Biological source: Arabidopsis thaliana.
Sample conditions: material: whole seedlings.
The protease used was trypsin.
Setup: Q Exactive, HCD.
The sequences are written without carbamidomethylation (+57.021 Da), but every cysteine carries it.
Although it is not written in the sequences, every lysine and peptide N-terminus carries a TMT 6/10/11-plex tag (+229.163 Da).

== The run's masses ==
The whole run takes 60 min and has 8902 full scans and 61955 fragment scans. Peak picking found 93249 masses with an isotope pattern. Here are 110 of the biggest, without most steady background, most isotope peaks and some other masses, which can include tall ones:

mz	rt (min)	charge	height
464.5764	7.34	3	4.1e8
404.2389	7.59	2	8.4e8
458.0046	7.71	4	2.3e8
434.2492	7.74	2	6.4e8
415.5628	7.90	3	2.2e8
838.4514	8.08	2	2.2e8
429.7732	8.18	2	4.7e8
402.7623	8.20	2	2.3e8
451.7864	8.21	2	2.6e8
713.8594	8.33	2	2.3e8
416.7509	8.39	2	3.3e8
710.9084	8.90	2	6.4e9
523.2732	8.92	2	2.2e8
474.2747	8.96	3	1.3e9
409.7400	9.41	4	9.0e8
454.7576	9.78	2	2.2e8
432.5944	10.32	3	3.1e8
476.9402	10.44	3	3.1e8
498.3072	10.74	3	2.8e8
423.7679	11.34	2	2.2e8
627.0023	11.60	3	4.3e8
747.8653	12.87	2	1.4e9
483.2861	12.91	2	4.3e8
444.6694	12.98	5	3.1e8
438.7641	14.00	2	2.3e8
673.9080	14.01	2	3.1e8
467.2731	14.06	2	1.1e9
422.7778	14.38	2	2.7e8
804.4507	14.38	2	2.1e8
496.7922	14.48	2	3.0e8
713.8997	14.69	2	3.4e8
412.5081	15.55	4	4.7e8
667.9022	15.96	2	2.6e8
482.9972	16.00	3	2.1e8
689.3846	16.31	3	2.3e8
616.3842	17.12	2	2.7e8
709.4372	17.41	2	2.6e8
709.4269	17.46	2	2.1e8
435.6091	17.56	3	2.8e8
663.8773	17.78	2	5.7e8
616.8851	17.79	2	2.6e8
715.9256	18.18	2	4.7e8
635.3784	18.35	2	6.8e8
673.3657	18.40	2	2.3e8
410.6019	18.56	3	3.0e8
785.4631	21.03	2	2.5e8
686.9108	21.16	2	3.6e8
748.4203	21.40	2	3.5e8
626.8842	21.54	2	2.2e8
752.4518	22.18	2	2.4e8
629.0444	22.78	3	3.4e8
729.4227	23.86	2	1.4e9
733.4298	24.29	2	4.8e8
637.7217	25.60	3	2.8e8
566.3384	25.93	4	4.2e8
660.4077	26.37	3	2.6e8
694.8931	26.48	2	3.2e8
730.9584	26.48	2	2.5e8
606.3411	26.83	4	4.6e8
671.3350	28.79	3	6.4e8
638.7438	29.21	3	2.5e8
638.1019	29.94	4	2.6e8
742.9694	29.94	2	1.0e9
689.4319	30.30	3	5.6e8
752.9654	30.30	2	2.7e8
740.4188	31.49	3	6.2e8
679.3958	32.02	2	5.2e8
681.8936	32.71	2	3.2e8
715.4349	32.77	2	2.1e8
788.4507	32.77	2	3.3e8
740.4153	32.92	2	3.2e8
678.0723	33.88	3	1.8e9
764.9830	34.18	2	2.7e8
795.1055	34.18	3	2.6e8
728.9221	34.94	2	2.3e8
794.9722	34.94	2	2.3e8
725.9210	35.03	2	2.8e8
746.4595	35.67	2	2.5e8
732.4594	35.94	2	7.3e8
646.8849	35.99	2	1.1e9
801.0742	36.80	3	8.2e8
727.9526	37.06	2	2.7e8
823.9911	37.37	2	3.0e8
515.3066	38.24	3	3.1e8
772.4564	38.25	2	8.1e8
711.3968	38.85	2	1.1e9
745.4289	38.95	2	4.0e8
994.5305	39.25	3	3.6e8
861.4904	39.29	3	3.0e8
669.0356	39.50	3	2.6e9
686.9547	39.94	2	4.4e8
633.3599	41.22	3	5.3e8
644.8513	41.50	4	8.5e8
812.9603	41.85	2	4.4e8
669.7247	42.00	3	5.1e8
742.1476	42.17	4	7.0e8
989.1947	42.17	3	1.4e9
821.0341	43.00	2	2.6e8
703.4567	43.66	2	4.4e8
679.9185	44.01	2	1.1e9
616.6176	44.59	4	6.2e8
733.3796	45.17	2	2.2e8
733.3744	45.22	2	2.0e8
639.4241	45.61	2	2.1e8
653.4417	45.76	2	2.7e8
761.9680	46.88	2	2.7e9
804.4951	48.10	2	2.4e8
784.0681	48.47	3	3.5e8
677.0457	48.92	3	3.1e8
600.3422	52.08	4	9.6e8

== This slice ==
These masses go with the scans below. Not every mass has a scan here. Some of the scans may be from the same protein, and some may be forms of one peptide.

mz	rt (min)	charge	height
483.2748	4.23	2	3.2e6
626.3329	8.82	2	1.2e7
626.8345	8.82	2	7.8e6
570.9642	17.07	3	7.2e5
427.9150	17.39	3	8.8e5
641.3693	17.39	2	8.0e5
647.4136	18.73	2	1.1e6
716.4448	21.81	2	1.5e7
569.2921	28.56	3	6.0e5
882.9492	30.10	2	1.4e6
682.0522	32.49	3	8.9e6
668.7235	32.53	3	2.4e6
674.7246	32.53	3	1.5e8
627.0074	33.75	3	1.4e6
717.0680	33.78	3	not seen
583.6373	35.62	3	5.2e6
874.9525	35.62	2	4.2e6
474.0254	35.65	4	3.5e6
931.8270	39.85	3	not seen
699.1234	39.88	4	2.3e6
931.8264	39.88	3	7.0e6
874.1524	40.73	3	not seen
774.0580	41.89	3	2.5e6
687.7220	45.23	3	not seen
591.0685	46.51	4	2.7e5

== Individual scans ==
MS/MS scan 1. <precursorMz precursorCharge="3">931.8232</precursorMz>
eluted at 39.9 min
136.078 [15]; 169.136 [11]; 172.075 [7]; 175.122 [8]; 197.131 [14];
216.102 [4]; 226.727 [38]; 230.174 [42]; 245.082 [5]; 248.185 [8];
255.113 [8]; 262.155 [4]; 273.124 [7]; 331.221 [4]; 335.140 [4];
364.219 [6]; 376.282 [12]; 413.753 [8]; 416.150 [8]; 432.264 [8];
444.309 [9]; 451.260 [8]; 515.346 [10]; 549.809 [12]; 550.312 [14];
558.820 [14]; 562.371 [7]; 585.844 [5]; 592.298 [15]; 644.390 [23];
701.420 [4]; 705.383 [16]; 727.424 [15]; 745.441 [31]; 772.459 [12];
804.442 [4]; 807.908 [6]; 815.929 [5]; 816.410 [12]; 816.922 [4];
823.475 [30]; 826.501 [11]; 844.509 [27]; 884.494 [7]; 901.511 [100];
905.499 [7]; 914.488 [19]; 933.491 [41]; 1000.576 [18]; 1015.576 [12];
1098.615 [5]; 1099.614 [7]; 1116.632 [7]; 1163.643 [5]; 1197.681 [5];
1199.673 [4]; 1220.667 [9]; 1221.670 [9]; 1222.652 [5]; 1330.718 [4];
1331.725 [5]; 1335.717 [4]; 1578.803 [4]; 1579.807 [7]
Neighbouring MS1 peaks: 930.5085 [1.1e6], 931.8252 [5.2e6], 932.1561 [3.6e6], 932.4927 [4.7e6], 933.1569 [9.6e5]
Interpretation: TIAETVGNTVDENGYVPVICGLSR
Est. probability: 99%
Alternatives: none
Source protein: 2-isopropylmalate synthase 2, chloroplastic (IPMS2, Q9C550) (or a close relative)
Assignments: 136.078 = Y immonium, 169.136 = int(VP-CO), 172.075 = int(GN), 175.122 = y1, 197.131 = int(VP), 216.102 = int(NT), 230.174 = intact tag, 245.082 = int(DE), 255.113 = int(GNT-H2O), 262.155 = y2, 273.124 = int(GNT), 331.221 = b1, 335.140 = int(NGY), 416.150 = int(DENG), 432.264 = y4, 444.309 = b2, 451.260 = y8++, 515.346 = b3, 592.298 = y5, 644.390 = b4, 705.383 = y6, 727.424 = b5-H2O, 745.441 = b5, 804.442 = y7, 826.501 = b6-H2O, 844.509 = b6, 1000.576 = y9, 1015.576 = b8, 1098.615 = b9-H2O, 1099.614 = b9-NH3, 1116.632 = b9, 1163.643 = y10, 1197.681 = b10-H2O, 1220.667 = y11, 1221.670 = y11 M+1, 1330.718 = b11, 1331.725 = b11 M+1, 1578.803 = y14, 1579.807 = y14 M+1

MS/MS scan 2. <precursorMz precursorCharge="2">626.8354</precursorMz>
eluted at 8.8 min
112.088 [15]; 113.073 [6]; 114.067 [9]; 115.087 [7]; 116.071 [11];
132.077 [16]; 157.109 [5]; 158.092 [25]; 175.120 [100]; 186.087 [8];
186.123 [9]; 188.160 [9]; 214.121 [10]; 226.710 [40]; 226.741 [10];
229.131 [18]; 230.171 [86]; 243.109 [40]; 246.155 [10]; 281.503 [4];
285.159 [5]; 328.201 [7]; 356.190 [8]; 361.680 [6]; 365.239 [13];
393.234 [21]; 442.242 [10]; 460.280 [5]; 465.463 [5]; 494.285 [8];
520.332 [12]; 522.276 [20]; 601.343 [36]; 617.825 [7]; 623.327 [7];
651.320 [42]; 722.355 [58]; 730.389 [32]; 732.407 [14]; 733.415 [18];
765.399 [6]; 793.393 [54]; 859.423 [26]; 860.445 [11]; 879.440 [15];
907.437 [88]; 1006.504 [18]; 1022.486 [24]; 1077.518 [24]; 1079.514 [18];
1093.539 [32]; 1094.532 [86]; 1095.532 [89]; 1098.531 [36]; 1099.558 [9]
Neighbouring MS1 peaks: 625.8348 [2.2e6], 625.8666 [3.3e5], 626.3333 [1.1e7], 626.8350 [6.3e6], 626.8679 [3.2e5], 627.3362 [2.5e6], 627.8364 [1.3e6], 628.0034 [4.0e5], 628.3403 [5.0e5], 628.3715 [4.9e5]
Interpretation: YEEAANVAR as its M+1 isotope
Est. probability: 90%
Alternatives: none
Source protein: Transmembrane 9 superfamily member 11 (TMN11, Q9FYQ8)
Assignments: 112.088 = R-NH3 immonium, 157.109 = y1-H2O, 158.092 = y1-NH3, 175.120 = y1, 186.087 = int(AN), 186.123 = int(NV-CO), 214.121 = int(NV), 229.131 = y2-NH3, 230.171 = intact tag, 246.155 = y2, 285.159 = int(ANV), 328.201 = y3-NH3, 356.190 = int(AANV), 365.239 = a1, 393.234 = b1, 442.242 = y4-NH3, 494.285 = a2, 522.276 = b2, 601.343 = y6, 623.327 = a3, 651.320 = b3, 722.355 = b4, 730.389 = y7, 765.399 = a5, 793.393 = b5, 859.423 = y8, 879.440 = a6, 907.437 = b6, 1006.504 = b7

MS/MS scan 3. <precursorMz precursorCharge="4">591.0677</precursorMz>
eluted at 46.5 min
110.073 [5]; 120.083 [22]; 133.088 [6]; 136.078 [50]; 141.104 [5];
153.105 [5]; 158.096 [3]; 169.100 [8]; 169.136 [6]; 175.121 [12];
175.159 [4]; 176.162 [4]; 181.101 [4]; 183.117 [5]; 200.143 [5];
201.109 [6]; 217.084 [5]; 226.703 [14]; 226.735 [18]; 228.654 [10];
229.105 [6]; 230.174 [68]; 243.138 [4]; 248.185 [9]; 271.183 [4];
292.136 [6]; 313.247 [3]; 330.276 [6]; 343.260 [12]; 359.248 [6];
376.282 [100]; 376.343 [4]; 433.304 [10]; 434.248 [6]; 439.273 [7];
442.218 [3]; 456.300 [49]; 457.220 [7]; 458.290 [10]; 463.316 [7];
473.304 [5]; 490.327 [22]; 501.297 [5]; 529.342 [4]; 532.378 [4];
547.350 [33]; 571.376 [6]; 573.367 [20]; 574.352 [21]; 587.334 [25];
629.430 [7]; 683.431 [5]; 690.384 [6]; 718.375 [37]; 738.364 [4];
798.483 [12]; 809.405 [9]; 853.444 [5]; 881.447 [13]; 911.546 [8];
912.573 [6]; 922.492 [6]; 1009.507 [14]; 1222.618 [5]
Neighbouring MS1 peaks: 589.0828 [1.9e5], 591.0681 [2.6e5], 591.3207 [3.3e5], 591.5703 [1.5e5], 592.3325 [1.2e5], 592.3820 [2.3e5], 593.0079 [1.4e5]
Interpretation: IDEMYQVNPMLDNLPAIR
Est. probability: 99%
Alternatives: none
Source protein: Transmembrane 9 superfamily member 11 (TMN11, Q9FYQ8)
Assignments: 136.078 = Y immonium, 158.096 = y1-NH3, 175.121 = y1, 228.654 = y4++, 230.174 = intact tag, 271.183 = y2-NH3, 343.260 = b1, 359.248 = y3, 439.273 = y4-NH3, 442.218 = int(VNPM), 456.300 = y4, 457.220 = int(PMLD), 458.290 = b2, 587.334 = b3, 683.431 = y6, 690.384 = a4, 718.375 = b4, 853.444 = a5, 881.447 = b5, 911.546 = y8, 1009.507 = b6, 1222.618 = b8

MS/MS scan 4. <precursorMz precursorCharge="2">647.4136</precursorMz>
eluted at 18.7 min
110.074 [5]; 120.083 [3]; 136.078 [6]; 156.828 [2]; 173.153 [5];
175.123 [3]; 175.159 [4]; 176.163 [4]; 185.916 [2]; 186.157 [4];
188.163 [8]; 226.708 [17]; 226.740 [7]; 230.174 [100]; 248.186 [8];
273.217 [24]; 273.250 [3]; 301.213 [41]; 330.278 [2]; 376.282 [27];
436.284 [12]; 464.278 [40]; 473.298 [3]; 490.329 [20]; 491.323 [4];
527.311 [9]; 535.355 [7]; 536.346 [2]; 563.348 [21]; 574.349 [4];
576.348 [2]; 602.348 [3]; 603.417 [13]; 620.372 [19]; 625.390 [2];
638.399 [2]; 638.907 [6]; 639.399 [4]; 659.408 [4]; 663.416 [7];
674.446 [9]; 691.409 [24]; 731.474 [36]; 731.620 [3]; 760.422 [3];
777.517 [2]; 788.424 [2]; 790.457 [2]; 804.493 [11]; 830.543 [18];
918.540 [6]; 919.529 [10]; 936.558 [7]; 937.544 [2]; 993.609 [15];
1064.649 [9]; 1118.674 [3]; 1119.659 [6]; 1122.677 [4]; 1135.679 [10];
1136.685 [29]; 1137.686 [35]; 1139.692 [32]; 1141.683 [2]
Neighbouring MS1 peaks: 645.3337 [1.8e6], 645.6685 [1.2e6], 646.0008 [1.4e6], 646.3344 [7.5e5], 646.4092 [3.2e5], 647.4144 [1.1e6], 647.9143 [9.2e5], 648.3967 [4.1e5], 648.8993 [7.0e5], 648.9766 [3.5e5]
Interpretation: AYVGALNK
Est. probability: 99%
Alternatives: none
Source protein: 2-isopropylmalate synthase 2, chloroplastic (IPMS2, Q9C550) (or a close relative)
Assignments: 136.078 = Y immonium, 230.174 = intact tag, 273.217 = a1, 301.213 = b1, 376.282 = y1, 436.284 = a2, 464.278 = b2, 473.298 = y2-NH3, 490.329 = y2, 535.355 = a3, 563.348 = b3, 603.417 = y3, 620.372 = b4, 638.399 = prec-H2O++, 663.416 = a5, 674.446 = y4, 691.409 = b5, 731.474 = y5, 804.493 = b6, 830.543 = y6, 918.540 = b7, 993.609 = y7

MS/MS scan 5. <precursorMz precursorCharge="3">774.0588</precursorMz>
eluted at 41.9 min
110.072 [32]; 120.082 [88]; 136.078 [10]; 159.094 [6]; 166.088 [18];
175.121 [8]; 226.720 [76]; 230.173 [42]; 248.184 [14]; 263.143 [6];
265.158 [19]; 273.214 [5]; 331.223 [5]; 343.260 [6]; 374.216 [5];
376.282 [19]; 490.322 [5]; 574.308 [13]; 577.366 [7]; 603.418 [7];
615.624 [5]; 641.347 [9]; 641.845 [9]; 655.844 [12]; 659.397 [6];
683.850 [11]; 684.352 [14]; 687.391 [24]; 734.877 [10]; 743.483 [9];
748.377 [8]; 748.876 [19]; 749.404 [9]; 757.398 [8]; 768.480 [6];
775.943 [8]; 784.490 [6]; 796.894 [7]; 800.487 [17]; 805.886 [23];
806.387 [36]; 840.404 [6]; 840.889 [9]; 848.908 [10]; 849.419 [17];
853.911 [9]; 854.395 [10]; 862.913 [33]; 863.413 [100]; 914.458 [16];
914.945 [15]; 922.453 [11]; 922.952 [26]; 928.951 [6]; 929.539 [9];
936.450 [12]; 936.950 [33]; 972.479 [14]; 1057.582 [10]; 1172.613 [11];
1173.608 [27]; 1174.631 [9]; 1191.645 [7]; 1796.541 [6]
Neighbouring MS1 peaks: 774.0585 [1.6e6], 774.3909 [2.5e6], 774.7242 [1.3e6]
Interpretation: TENLIQEDHGEDNFAIVF
Est. probability: 99%
Alternatives: none
Source protein: V-type proton ATPase subunit B3 (VHA-B3, Q8W4E2)
Assignments: 110.072 = H immonium, 120.082 = F immonium, 166.088 = y1, 230.173 = intact tag, 265.158 = y2, 331.223 = b1, 574.308 = b3, 659.397 = a4, 683.850 = b10++, 684.352 = b10++ M+1, 687.391 = b4, 748.377 = b11++, 796.894 = b12-H2O++, 800.487 = b5, 805.886 = b12++, 806.387 = b12++ M+1, 853.911 = b13-H2O++, 854.395 = b13-NH3++, 862.913 = b13++, 922.453 = y16-NH3++, 936.450 = b14++, 1057.582 = b7, 1172.613 = b8

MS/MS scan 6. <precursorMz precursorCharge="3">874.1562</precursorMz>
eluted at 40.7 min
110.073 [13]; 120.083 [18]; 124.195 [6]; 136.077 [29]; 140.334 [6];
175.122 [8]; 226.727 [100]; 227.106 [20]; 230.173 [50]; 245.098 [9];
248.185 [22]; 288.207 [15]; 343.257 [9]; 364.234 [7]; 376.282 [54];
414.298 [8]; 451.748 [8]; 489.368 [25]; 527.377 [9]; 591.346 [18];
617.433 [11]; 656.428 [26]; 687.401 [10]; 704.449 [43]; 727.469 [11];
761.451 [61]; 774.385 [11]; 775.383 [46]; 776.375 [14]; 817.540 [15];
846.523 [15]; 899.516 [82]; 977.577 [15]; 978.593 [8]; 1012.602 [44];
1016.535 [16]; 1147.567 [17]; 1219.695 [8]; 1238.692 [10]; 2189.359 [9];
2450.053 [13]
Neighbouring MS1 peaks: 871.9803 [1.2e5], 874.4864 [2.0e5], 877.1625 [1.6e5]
Interpretation: LALEAGDLPEYNQCLSQLK
Est. probability: 99%
Alternatives: none
Source protein: SAC3 family protein A (SAC3A, F4IUY8)
Assignments: 136.077 = Y immonium, 227.106 = int(PE), 230.173 = intact tag, 343.257 = b1, 376.282 = y1, 414.298 = b2, 489.368 = y2, 527.377 = b3, 617.433 = y3, 656.428 = b4, 704.449 = y4, 727.469 = b5, 817.540 = y5, 899.516 = b7, 977.577 = y6, 978.593 = y6 M+1, 1012.602 = b8, 1219.695 = y8, 1238.692 = b10

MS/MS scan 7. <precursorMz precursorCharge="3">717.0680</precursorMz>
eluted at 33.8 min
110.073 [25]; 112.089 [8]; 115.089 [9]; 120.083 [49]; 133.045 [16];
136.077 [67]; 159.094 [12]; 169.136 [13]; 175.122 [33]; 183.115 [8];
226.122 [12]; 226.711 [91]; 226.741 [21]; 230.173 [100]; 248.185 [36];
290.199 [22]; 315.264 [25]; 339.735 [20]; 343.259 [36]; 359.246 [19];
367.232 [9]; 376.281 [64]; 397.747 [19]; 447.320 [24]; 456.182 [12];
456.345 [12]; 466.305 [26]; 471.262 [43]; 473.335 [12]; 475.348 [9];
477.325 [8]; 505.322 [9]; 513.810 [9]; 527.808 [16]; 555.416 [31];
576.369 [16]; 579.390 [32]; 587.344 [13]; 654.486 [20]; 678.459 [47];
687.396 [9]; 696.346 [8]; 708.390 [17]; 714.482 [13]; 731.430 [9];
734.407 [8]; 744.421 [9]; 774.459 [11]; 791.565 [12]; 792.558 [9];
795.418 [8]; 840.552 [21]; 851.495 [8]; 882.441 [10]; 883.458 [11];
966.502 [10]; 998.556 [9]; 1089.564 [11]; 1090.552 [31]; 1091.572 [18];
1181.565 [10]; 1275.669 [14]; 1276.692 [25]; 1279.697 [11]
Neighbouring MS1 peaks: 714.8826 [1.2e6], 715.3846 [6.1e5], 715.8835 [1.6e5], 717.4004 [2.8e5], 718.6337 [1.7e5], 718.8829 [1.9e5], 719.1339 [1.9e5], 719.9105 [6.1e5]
Interpretation: HVLVILTDM[+15.9949]SSYADALR
Est. probability: 99%
Alternatives: none
Source protein: V-type proton ATPase subunit B3 (VHA-B3, Q8W4E2) (or a close relative)
Assignments: 110.073 = H immonium, 112.089 = R-NH3 immonium, 136.077 = Y immonium, 175.122 = y1, 230.173 = intact tag, 290.199 = b3++, 339.735 = b4++, 359.246 = y3, 367.232 = b1, 466.305 = b2, 579.390 = b3, 678.459 = b4, 795.418 = y7, 882.441 = y8, 883.458 = y16-NH3++, 1181.565 = y11-CH4SO

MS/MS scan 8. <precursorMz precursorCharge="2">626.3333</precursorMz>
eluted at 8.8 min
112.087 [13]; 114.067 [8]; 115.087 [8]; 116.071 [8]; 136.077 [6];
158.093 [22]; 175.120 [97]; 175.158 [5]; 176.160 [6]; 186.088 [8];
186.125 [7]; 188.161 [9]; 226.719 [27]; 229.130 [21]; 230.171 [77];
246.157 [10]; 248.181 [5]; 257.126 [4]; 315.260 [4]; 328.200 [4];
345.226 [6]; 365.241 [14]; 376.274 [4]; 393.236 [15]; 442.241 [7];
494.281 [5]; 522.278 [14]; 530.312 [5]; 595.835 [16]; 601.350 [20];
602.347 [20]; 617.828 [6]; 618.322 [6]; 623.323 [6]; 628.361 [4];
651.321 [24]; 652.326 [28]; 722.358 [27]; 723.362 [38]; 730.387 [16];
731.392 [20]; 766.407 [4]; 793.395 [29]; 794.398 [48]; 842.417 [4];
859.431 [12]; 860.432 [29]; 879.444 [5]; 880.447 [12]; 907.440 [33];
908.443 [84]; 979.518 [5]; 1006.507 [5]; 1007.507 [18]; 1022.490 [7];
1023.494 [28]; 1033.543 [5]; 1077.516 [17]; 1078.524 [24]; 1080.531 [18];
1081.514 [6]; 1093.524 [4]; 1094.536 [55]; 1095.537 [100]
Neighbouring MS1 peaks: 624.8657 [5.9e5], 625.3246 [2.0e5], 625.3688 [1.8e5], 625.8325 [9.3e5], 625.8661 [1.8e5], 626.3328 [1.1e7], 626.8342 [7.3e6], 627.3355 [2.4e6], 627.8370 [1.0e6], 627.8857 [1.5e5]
Interpretation: YEEAANVAR
Est. probability: 99%
Alternatives: none
Source protein: Transmembrane 9 superfamily member 11 (TMN11, Q9FYQ8)
Assignments: 112.087 = R-NH3 immonium, 136.077 = Y immonium, 158.093 = y1-NH3, 175.120 = y1, 229.130 = y2-NH3, 230.171 = intact tag, 246.157 = y2, 257.126 = int(AAN), 328.200 = y3-NH3, 345.226 = y3, 365.241 = a1, 393.236 = b1, 442.241 = y4-NH3, 494.281 = a2, 522.278 = b2, 530.312 = y5, 601.350 = y6, 623.323 = a3, 651.321 = b3, 722.358 = b4, 730.387 = y7, 793.395 = b5, 859.431 = y8, 879.444 = a6, 907.440 = b6, 1006.507 = b7

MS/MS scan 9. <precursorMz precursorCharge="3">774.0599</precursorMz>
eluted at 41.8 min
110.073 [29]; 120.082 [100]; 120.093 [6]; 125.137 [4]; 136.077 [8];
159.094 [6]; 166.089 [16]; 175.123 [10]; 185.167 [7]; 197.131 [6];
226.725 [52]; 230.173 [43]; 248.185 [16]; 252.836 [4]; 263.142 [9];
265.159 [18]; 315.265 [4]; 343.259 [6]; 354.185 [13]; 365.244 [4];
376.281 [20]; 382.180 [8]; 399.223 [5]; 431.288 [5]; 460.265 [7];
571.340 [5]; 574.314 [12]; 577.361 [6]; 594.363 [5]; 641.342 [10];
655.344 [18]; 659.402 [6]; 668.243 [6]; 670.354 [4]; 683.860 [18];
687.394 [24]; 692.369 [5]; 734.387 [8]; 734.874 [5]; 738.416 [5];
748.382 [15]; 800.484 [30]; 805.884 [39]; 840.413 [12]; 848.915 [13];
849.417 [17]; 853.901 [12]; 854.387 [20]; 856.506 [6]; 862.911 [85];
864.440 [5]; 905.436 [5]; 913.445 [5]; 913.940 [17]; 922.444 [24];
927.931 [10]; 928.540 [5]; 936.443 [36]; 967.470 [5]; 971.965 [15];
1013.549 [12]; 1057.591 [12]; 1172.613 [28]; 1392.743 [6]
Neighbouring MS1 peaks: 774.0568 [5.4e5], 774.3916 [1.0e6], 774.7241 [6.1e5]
The same precursor as scan 5 and at about the same time. Shared peaks include that scan's b8, b10++, b11++, b12++, b13++, b14++, y1 and y2.
Interpretation: TENLIQEDHGEDNFAIVF
Est. probability: 99%
Alternatives: none
Source protein: V-type proton ATPase subunit B3 (VHA-B3, Q8W4E2)
Assignments: 110.073 = H immonium, 120.082 = F immonium, 166.089 = y1, 230.173 = intact tag, 265.159 = y2, 460.265 = b2, 574.314 = b3, 655.344 = b9++, 659.402 = a4, 683.860 = b10++, 687.394 = b4, 748.382 = b11++, 800.484 = b5, 805.884 = b12++, 853.901 = b13-H2O++, 854.387 = b13-NH3++, 862.911 = b13++, 922.444 = y16-NH3++, 927.931 = b14-NH3++, 928.540 = b6, 936.443 = b14++, 971.965 = b15++, 1057.591 = b7, 1172.613 = b8

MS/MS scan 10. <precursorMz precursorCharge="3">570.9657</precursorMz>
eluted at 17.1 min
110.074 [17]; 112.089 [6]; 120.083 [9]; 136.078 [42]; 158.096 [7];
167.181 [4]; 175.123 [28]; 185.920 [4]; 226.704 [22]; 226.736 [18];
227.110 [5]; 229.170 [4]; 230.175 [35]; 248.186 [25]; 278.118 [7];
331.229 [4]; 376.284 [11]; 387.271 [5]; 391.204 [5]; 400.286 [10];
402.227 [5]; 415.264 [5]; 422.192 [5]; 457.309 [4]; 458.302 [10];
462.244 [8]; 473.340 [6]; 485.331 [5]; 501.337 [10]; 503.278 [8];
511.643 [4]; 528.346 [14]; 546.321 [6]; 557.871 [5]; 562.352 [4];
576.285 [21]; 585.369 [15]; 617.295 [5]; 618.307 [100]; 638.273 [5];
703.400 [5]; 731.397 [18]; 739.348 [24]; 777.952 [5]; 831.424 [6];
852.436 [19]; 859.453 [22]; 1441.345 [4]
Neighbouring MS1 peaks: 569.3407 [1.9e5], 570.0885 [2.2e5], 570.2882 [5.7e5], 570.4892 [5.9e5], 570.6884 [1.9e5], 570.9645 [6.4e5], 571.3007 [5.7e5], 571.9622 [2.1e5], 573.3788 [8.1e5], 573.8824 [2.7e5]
Interpretation: GDTDLQLYNASER
Est. probability: 99%
Alternatives: none
Source protein: Peptidyl-prolyl cis-trans isomerase CYP57 (CYP57, Q6Q152)
Assignments: 112.089 = R-NH3 immonium, 136.078 = Y immonium, 158.096 = y1-NH3, 175.123 = y1, 230.175 = intact tag, 278.118 = int(YN), 391.204 = y3, 402.227 = b2, 462.244 = y4, 503.278 = b3, 576.285 = y5, 618.307 = b4, 703.400 = a5, 731.397 = b5, 739.348 = y6, 852.436 = y7, 859.453 = b6

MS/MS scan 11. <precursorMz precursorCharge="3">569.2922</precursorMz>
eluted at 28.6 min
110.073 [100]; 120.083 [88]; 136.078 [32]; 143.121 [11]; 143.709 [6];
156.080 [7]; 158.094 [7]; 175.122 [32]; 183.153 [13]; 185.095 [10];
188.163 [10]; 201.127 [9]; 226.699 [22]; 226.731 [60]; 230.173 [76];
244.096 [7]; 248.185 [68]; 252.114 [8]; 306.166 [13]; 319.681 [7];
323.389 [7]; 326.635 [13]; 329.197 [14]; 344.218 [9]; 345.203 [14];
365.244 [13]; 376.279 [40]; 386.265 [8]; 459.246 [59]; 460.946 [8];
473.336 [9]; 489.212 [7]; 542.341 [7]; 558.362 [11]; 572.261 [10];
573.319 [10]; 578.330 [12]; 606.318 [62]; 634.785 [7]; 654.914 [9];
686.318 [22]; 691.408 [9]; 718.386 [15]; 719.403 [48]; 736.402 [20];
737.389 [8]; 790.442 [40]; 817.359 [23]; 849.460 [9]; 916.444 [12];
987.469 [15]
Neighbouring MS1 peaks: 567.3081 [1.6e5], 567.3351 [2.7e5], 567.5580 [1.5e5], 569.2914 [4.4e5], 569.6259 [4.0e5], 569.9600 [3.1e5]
Interpretation: NDFLAVMNHEMR
Est. probability: 99%
Alternatives: none
Source protein: Ethylene receptor 1 (ETR1, P49333) (or a close relative)
Assignments: 110.073 = H immonium, 120.083 = F immonium, 158.094 = y1-NH3, 175.122 = y1, 230.173 = intact tag, 252.114 = int(NH), 306.166 = y2, 344.218 = b1, 459.246 = b2, 572.261 = y4, 578.330 = a3, 606.318 = b3, 686.318 = y5, 691.408 = a4, 719.403 = b4, 790.442 = b5, 817.359 = y6, 916.444 = y7, 987.469 = y8

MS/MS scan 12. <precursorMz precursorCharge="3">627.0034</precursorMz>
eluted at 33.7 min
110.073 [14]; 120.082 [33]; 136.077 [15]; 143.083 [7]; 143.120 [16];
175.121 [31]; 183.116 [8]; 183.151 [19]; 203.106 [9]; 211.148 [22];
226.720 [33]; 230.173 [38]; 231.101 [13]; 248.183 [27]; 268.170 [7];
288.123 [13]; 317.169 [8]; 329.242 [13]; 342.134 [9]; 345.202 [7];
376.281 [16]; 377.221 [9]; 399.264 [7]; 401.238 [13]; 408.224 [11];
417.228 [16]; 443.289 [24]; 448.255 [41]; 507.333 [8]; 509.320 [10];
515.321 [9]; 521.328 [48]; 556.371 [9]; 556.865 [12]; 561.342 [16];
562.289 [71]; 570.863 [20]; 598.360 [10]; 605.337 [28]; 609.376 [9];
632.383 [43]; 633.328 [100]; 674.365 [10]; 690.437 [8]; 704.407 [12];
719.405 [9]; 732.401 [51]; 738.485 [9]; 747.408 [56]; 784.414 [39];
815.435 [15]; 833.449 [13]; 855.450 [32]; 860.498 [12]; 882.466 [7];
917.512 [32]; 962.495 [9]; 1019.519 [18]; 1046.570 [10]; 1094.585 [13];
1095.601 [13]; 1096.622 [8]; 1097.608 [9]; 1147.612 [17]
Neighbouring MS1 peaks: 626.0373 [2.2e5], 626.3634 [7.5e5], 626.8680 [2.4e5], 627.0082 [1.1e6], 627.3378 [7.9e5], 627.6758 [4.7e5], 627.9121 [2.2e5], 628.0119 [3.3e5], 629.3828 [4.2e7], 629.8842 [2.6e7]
Interpretation: SMNAVTEGIDAIATTR
Est. probability: 99%
Alternatives: none
Source protein: 2-isopropylmalate synthase 2, chloroplastic (IPMS2, Q9C550) (or a close relative)
Assignments: 175.121 = y1, 203.106 = int(TT), 230.173 = intact tag, 231.101 = int(TE), 288.123 = int(TEG), 377.221 = y3, 448.255 = b2, 561.342 = y5, 562.289 = b3, 605.337 = a4, 632.383 = y6, 633.328 = b4, 704.407 = a5, 732.401 = b5, 747.408 = y7, 815.435 = b6-H2O, 833.449 = b6, 860.498 = y8, 917.512 = y9, 962.495 = b7, 1019.519 = b8, 1046.570 = y10, 1147.612 = y11

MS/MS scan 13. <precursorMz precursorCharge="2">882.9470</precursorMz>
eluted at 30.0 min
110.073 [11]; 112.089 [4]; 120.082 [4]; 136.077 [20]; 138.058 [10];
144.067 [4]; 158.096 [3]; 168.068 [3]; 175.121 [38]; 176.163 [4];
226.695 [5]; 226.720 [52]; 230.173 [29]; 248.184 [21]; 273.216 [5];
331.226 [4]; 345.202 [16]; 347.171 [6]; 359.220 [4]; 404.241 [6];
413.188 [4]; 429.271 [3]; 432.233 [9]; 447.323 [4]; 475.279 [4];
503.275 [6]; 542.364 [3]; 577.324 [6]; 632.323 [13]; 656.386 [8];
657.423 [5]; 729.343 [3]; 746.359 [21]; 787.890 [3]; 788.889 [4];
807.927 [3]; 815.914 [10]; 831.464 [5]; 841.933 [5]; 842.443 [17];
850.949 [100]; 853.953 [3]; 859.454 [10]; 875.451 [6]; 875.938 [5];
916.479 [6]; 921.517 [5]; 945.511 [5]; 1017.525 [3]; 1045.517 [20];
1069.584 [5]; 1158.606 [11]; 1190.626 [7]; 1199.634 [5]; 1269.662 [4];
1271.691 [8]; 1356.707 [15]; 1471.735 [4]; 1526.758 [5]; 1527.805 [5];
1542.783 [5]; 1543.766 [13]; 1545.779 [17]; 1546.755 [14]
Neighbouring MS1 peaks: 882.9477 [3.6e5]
Interpretation: DSAENLGELLM[+15.9949]GDR
Est. probability: 99%
Alternatives: none
Source protein: Transmembrane 9 superfamily member 11 (TMN11, Q9FYQ8)
Assignments: 112.089 = R-NH3 immonium, 158.096 = y1-NH3, 175.121 = y1, 230.173 = intact tag, 345.202 = b1, 347.171 = y3, 404.241 = a2, 432.233 = b2, 475.279 = a3, 503.275 = b3, 632.323 = b4, 656.386 = y6-CH4SO, 729.343 = b5-NH3, 746.359 = b5, 831.464 = a6, 842.443 = b6-NH3, 850.949 = prec-CH4SO++, 859.454 = b6, 916.479 = b7, 1017.525 = a8, 1045.517 = b8, 1069.584 = y10-CH4SO, 1158.606 = b9, 1269.662 = y12-CH4SO, 1271.691 = b10, 1356.707 = y13-CH4SO

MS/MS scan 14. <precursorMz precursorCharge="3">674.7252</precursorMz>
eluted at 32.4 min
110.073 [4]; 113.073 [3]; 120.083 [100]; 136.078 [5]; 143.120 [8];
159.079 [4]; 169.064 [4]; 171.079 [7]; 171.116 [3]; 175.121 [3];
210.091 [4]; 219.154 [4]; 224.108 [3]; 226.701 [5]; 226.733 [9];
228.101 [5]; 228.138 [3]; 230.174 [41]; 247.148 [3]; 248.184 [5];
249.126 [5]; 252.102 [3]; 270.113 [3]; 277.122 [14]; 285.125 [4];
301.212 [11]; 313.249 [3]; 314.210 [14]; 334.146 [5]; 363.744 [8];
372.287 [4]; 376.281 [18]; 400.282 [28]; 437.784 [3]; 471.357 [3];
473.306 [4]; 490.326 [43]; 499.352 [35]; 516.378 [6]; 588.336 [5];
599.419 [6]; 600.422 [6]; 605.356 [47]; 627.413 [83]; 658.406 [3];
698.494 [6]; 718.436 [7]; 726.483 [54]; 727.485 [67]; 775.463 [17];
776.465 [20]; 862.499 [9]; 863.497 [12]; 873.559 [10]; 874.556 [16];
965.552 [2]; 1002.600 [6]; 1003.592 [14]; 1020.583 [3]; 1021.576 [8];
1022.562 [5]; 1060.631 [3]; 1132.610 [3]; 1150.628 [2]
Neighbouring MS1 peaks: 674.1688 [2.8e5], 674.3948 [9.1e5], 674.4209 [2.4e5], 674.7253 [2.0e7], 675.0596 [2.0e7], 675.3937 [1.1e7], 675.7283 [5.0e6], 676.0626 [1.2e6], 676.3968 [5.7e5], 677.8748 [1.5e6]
Interpretation: AVVQVFEGTSGIDNK
Est. probability: 99%
Alternatives: none
Source protein: V-type proton ATPase subunit B3 (VHA-B3, Q8W4E2) (or a close relative)
Assignments: 120.083 = F immonium, 143.120 = int(GI-CO), 159.079 = int(GT), 171.116 = int(GI), 219.154 = int(VF-CO), 228.138 = int(VQ), 230.174 = intact tag, 247.148 = int(VF), 249.126 = int(FE-CO), 277.122 = int(FE), 301.212 = b1, 334.146 = int(FEG), 372.287 = a2, 376.281 = y1, 400.282 = b2, 471.357 = a3, 490.326 = y2, 499.352 = b3, 599.419 = a4, 605.356 = y3, 627.413 = b4, 698.494 = a5, 718.436 = y4, 726.483 = b5, 775.463 = y5, 862.499 = y6, 873.559 = b6, 1002.600 = b7

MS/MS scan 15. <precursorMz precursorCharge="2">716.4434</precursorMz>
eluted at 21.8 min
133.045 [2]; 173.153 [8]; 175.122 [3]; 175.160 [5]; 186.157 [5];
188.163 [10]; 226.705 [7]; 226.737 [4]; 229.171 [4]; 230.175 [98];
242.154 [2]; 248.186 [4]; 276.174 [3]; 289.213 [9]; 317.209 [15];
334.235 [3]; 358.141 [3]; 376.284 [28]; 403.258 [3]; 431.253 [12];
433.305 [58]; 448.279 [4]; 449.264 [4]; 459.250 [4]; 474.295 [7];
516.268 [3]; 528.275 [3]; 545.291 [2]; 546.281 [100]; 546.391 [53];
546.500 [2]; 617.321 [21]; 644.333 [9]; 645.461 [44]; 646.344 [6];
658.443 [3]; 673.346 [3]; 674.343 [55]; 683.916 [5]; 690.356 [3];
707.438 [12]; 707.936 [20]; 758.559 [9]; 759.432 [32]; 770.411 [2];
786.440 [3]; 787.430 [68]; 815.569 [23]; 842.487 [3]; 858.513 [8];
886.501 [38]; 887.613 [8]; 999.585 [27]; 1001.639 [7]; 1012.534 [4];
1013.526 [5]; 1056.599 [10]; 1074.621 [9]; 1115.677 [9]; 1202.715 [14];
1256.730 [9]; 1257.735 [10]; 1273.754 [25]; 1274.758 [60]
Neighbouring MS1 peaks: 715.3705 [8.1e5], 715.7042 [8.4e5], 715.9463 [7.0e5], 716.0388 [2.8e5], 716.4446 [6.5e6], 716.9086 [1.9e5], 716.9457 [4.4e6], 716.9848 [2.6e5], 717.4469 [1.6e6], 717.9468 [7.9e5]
Interpretation: SNDAGIVLGK
Est. probability: 99%
Alternatives: none
Source protein: 2-isopropylmalate synthase 2, chloroplastic (IPMS2, Q9C550) (or a close relative)
Assignments: 230.175 = intact tag, 242.154 = int(AGI), 289.213 = a1, 317.209 = b1, 358.141 = int(NDAG), 376.284 = y1, 403.258 = a2, 431.253 = b2, 433.305 = y2, 528.275 = b3-H2O, 546.281 = b3, 546.391 = y3, 617.321 = b4, 645.461 = y4, 646.344 = a5, 674.343 = b5, 707.438 = prec-H2O++, 707.936 = prec-NH3++, 759.432 = a6, 787.430 = b6, 815.569 = y6, 858.513 = a7, 886.501 = b7, 999.585 = b8, 1001.639 = y8, 1056.599 = b9, 1115.677 = y9

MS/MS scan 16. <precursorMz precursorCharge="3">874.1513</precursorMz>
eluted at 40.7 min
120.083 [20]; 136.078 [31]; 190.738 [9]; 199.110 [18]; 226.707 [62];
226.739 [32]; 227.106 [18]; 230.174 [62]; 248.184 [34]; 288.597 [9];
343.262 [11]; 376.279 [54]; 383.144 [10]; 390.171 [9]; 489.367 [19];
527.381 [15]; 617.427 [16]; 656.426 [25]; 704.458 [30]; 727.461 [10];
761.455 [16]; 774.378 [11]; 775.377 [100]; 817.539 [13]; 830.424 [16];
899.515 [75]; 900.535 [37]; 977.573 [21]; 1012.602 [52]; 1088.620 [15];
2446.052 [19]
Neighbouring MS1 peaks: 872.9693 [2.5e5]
Same precursor as scan 6 and at about the same time. Shared peaks include scan 6's b7, b8, y1, y2, y3, y4, y5 and y6.
Interpretation: LALEAGDLPEYNQCLSQLK
Est. probability: 99%
Alternatives: none
Source protein: SAC3 family protein A (SAC3A, F4IUY8)
Assignments: 136.078 = Y immonium, 199.110 = int(PE-CO), 227.106 = int(PE), 230.174 = intact tag, 343.262 = b1, 376.279 = y1, 390.171 = int(PEY), 489.367 = y2, 527.381 = b3, 617.427 = y3, 656.426 = b4, 704.458 = y4, 727.461 = b5, 817.539 = y5, 899.515 = b7, 977.573 = y6, 1012.602 = b8, 1088.620 = y7-NH3

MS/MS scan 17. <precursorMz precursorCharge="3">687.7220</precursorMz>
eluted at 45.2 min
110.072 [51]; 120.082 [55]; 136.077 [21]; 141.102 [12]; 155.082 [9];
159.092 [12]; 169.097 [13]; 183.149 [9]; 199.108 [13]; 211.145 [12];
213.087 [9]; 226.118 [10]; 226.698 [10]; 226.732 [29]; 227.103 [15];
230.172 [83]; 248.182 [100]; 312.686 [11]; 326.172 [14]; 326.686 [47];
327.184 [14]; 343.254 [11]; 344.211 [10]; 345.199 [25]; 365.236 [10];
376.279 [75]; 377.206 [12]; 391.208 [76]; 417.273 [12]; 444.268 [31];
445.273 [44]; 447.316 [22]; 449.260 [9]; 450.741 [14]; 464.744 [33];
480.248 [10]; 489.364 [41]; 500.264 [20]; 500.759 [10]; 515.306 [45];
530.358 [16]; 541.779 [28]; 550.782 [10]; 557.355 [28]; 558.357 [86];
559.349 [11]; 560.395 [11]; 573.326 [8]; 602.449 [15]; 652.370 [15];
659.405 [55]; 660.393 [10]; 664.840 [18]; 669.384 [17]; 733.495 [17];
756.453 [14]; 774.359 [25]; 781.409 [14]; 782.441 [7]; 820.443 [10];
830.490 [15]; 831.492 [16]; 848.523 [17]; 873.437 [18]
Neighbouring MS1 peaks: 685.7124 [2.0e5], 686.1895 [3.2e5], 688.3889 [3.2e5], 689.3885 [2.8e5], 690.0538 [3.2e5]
Interpretation: DAVHEFATLDMLLK
Est. probability: 90%
Alternatives: none
Source protein: Probable carboxylesterase 16 (CXE16, Q8LED9)
Assignments: 110.072 = H immonium, 120.082 = F immonium, 230.172 = intact tag, 326.686 = b4++, 327.184 = b4++ M+1, 345.199 = b1, 376.279 = y1, 391.208 = b5++, 464.744 = b6++, 489.364 = y2, 500.264 = b7++, 500.759 = b7++ M+1, 515.306 = b3, 541.779 = b8-H2O++, 550.782 = b8++, 602.449 = y3, 652.370 = b4, 664.840 = b10++, 733.495 = y4, 781.409 = b5, 831.492 = y5-NH3, 848.523 = y5

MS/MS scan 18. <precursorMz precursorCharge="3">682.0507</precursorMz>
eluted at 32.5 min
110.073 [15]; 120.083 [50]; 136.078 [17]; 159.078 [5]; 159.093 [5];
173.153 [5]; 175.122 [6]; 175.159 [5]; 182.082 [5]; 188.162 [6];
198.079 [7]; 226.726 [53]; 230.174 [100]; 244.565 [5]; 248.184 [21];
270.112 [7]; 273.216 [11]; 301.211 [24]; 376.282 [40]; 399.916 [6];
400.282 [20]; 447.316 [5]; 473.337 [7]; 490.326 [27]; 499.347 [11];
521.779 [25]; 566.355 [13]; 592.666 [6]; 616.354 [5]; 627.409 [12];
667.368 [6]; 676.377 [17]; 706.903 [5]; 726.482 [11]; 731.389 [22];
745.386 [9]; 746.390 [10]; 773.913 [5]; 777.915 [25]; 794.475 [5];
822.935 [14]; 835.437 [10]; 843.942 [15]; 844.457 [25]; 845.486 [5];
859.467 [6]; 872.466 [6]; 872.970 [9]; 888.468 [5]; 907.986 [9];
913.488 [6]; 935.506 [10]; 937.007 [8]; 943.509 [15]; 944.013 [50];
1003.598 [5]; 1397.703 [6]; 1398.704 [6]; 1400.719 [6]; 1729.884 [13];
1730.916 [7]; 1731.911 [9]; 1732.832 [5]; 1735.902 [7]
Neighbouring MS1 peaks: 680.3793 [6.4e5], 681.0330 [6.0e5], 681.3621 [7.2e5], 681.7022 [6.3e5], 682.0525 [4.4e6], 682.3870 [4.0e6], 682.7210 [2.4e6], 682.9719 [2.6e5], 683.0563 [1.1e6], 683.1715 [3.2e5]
Compared with scan 14, the neutral mass is about 21.98 Da heavier. Shared peaks include scan 14's b1, b2, b3, b4, b5, y1 and y2.
Interpretation: AVVQVFEGTSGIDNK with a sodium ion in place of a proton (+21.982 Da); the site is not settled
Est. probability: 90%
Alternatives: none
Source protein: V-type proton ATPase subunit B3 (VHA-B3, Q8W4E2) (or a close relative)
Assignments: 120.083 = F immonium, 230.174 = intact tag, 273.216 = a1, 301.211 = b1, 376.282 = y1, 400.282 = b2, 490.326 = y2, 499.347 = b3, 521.779 = y8++, 627.409 = b4, 676.377 = prec-NH3+++, 726.482 = b5, 822.935 = y13++, 872.466 = y14++, 872.970 = y14++ M+1, 1400.719 = y11-NH3

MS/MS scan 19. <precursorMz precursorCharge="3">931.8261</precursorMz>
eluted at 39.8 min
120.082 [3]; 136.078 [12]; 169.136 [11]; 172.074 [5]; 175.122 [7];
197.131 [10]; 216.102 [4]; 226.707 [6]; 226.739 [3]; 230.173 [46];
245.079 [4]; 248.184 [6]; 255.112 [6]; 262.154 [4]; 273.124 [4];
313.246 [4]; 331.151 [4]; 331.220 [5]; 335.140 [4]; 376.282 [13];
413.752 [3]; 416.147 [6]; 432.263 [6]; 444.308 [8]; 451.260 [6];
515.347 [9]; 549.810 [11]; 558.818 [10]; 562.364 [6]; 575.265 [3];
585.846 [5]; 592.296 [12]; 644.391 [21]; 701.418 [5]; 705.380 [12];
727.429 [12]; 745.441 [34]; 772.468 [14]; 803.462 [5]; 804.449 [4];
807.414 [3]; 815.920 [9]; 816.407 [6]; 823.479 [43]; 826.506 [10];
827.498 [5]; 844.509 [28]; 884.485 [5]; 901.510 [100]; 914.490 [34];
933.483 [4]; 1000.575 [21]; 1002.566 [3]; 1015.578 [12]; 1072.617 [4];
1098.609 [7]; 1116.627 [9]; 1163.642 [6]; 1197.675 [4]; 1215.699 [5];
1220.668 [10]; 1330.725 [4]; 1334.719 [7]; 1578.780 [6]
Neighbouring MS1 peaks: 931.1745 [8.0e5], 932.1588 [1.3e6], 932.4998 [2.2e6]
The same precursor as scan 1 and at about the same time. Recurring here: that scan's y5, y6, y7, y8++, y9, y10, y11 and y14.
Interpretation: TIAETVGNTVDENGYVPVICGLSR
Est. probability: 99%
Alternatives: none
Source protein: 2-isopropylmalate synthase 2, chloroplastic (IPMS2, Q9C550) (or a close relative)
Assignments: 136.078 = Y immonium, 169.136 = int(VP-CO), 172.074 = int(GN), 175.122 = y1, 197.131 = int(VP), 216.102 = int(NT), 230.173 = intact tag, 245.079 = int(DE), 255.112 = int(GNT-H2O), 262.154 = y2, 273.124 = int(GNT), 331.151 = int(ICG), 331.220 = b1, 335.140 = int(NGY), 416.147 = int(DENG), 432.263 = y4, 444.308 = b2, 451.260 = y8++, 515.347 = b3, 575.265 = y5-NH3, 592.296 = y5, 644.391 = b4, 705.380 = y6, 727.429 = b5-H2O, 745.441 = b5, 804.449 = y7, 826.506 = b6-H2O, 827.498 = b6-H2O M+1, 844.509 = b6, 884.485 = y8-NH3, 1000.575 = y9, 1015.578 = b8, 1098.609 = b9-H2O, 1116.627 = b9, 1163.642 = y10, 1197.675 = b10-H2O, 1215.699 = b10, 1220.668 = y11, 1330.725 = b11, 1334.719 = y12, 1578.780 = y14

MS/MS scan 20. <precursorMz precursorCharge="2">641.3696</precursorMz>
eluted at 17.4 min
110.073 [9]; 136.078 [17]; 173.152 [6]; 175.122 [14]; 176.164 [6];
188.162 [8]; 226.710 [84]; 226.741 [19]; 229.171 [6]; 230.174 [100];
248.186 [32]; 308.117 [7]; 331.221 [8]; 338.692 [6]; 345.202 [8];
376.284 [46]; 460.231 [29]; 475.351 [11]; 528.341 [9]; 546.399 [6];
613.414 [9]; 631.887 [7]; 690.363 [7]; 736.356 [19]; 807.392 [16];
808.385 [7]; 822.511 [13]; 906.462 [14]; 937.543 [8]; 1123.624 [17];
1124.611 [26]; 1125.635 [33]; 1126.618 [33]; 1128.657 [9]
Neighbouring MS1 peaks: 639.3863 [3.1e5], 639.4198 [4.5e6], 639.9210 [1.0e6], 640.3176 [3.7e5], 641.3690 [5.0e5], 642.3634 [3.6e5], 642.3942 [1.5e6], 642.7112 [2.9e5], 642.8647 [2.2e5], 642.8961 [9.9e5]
Interpretation: DDFEAVK
Est. probability: 99%
Alternatives: none
Source protein: 2-isopropylmalate synthase 2, chloroplastic (IPMS2, Q9C550) (or a close relative)
Assignments: 230.174 = intact tag, 345.202 = b1, 376.284 = y1, 460.231 = b2, 475.351 = y2, 546.399 = y3, 736.356 = b4, 807.392 = b5, 808.385 = b5 M+1, 822.511 = y5, 906.462 = b6, 937.543 = y6

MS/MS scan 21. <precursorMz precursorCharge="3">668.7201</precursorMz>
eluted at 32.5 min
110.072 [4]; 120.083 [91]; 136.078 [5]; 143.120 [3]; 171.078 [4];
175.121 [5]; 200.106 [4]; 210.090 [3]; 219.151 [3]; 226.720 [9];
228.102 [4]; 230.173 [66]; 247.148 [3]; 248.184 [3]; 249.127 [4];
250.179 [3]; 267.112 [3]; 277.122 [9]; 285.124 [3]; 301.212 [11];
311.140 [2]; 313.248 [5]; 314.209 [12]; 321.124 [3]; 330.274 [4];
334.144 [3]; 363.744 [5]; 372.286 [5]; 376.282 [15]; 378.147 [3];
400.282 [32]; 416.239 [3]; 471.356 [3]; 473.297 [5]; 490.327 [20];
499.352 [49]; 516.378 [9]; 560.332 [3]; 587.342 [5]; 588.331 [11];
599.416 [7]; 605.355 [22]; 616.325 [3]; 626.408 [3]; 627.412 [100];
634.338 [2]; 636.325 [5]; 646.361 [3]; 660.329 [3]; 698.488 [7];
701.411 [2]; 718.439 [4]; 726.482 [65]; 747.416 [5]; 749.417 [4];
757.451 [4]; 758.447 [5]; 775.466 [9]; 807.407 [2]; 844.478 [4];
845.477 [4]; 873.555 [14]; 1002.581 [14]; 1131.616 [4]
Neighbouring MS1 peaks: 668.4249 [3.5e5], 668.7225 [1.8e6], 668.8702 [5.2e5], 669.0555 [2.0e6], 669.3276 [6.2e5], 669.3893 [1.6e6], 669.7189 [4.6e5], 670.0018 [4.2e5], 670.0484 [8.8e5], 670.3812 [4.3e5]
Interpretation: AVVQVFEGT[-18.0106]SGIDNK
Est. probability: 45%
Alternatives: AVVQVFEGTS[-18.0106]GIDNK 40%
Too few site-determining ions to place the modification firmly.
Source protein: V-type proton ATPase subunit B3 (VHA-B3, Q8W4E2) (or a close relative)
Assignments (top candidate): 120.083 = F immonium, 171.078 = int(T[-18.0106]S), 210.090 = int(GT[-18.0106]S-H2O), 219.151 = int(VF-CO), 228.102 = int(GT[-18.0106]S), 230.173 = intact tag, 247.148 = int(VF), 249.127 = int(FE-CO), 277.122 = int(FE), 285.124 = int(GT[-18.0106]SG), 301.212 = b1, 334.144 = int(FEG), 372.286 = a2, 376.282 = y1, 400.282 = b2, 471.356 = a3, 473.297 = y2-NH3, 490.327 = y2, 499.352 = b3, 587.342 = y3-H2O, 588.331 = y3-NH3, 599.416 = a4, 605.355 = y3, 627.412 = b4, 698.488 = a5, 701.411 = y4-NH3, 718.439 = y4, 726.482 = b5, 757.451 = y5-H2O, 775.466 = y5, 844.478 = y6-H2O, 845.477 = y6-NH3, 873.555 = b6, 1002.581 = prec++

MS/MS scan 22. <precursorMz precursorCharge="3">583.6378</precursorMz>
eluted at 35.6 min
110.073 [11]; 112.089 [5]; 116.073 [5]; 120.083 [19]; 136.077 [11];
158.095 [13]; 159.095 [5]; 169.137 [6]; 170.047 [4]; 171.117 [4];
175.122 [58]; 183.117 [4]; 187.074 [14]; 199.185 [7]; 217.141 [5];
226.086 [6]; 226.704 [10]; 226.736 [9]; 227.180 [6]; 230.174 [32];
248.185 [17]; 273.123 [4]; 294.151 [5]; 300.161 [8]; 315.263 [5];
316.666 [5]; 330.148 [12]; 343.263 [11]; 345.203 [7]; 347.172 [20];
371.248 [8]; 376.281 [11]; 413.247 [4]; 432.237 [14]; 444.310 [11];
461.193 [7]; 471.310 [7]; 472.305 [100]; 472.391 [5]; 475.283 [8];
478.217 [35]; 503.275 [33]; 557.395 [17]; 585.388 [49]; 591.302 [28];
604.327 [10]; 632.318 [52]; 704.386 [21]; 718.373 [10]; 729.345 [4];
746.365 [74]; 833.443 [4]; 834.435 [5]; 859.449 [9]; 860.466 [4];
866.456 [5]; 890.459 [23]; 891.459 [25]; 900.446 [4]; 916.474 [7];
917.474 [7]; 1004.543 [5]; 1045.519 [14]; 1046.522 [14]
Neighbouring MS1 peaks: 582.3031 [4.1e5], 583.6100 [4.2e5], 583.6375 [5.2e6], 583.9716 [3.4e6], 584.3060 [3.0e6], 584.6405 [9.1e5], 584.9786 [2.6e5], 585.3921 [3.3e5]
Relative to scan 13, the neutral mass is about 15.99 Da lighter. The peaks in common include scan 13's b3, b4, b5, b6, b7, b8, y1 and y3.
Interpretation: DSAENLGELLMGDR
Est. probability: 99%
Alternatives: none
Source protein: Transmembrane 9 superfamily member 11 (TMN11, Q9FYQ8)
Assignments: 112.089 = R-NH3 immonium, 158.095 = y1-NH3, 171.117 = int(LG), 175.122 = y1, 187.074 = int(GE), 199.185 = int(LL-CO), 227.180 = int(LL), 230.174 = intact tag, 273.123 = y2-NH3, 300.161 = int(LGE), 330.148 = y3-NH3, 345.203 = b1, 347.172 = y3, 413.247 = int(LGEL), 432.237 = b2, 461.193 = y4-NH3, 475.283 = a3, 478.217 = y4, 503.275 = b3, 591.302 = y5, 604.327 = a4, 632.318 = b4, 704.386 = y6, 718.373 = a5, 729.345 = b5-NH3, 746.365 = b5, 859.449 = b6, 860.466 = b6 M+1, 890.459 = y8, 891.459 = y8 M+1, 916.474 = b7, 917.474 = b7 M+1, 1045.519 = b8, 1046.522 = b8 M+1

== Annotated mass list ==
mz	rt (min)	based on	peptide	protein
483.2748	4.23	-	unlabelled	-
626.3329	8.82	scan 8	YEEAANVAR	TMN11
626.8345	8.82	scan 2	YEEAANVAR as its M+1 isotope	TMN11
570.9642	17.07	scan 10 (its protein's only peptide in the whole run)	GDTDLQLYNASER	CYP57 (rests on one peptide)
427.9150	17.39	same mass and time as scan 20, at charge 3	DDFEAVK	IPMS2 (or a close relative)
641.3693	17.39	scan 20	DDFEAVK	IPMS2 (or a close relative)
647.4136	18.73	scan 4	AYVGALNK	IPMS2 (or a close relative)
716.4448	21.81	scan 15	SNDAGIVLGK	IPMS2 (or a close relative)
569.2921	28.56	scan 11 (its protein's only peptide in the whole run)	NDFLAVMNHEMR	ETR1 (or a close relative) (rests on one peptide)
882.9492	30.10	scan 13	DSAENLGELLM[+15.9949]GDR	TMN11
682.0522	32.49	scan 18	AVVQVFEGTSGIDNK + a sodium ion in place of a proton (+21.982 Da) (site open)	VHA-B3 (or a close relative)
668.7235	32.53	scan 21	AVVQVFEGT[-18.0106]SGIDNK (site uncertain)	VHA-B3 (or a close relative)
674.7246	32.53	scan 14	AVVQVFEGTSGIDNK	VHA-B3 (or a close relative)
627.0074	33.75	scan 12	SMNAVTEGIDAIATTR	IPMS2 (or a close relative)
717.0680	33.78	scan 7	HVLVILTDM[+15.9949]SSYADALR	VHA-B3 (or a close relative)
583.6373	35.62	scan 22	DSAENLGELLMGDR	TMN11
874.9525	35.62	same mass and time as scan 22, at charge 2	DSAENLGELLMGDR	TMN11
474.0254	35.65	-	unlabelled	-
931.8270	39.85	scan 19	TIAETVGNTVDENGYVPVICGLSR	IPMS2 (or a close relative)
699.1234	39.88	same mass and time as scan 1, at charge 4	TIAETVGNTVDENGYVPVICGLSR	IPMS2 (or a close relative)
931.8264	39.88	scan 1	TIAETVGNTVDENGYVPVICGLSR	IPMS2 (or a close relative)
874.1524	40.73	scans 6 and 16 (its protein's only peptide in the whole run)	LALEAGDLPEYNQCLSQLK	SAC3A (rests on one peptide)
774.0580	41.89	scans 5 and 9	TENLIQEDHGEDNFAIVF	VHA-B3
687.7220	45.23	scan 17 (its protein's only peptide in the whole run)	DAVHEFATLDMLLK	CXE16 (rests on one peptide)
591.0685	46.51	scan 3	IDEMYQVNPMLDNLPAIR	TMN11

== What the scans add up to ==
- Scans 1, 4, 12, 15, 19 and 20: 5 peptides of 2-isopropylmalate synthase 2, chloroplastic (IPMS2, Q9C550). These scans cover residues 135-165, 417-426, 546-561 and 601-608 of its 631 residues. Each could also come from a close relative.
- Scans 2, 3, 8, 13 and 22: 3 peptides of Transmembrane 9 superfamily member 11 (TMN11, Q9FYQ8). These scans cover residues 72-85, 122-139 and 178-186 of its 658 residues.
- Scans 5, 7, 9, 14, 18 and 21: 3 peptides of V-type proton ATPase subunit B3 (VHA-B3, Q8W4E2). These scans cover residues 66-80, 191-208 and 269-285 of its 487 residues. 2 of the peptides could also come from a close relative.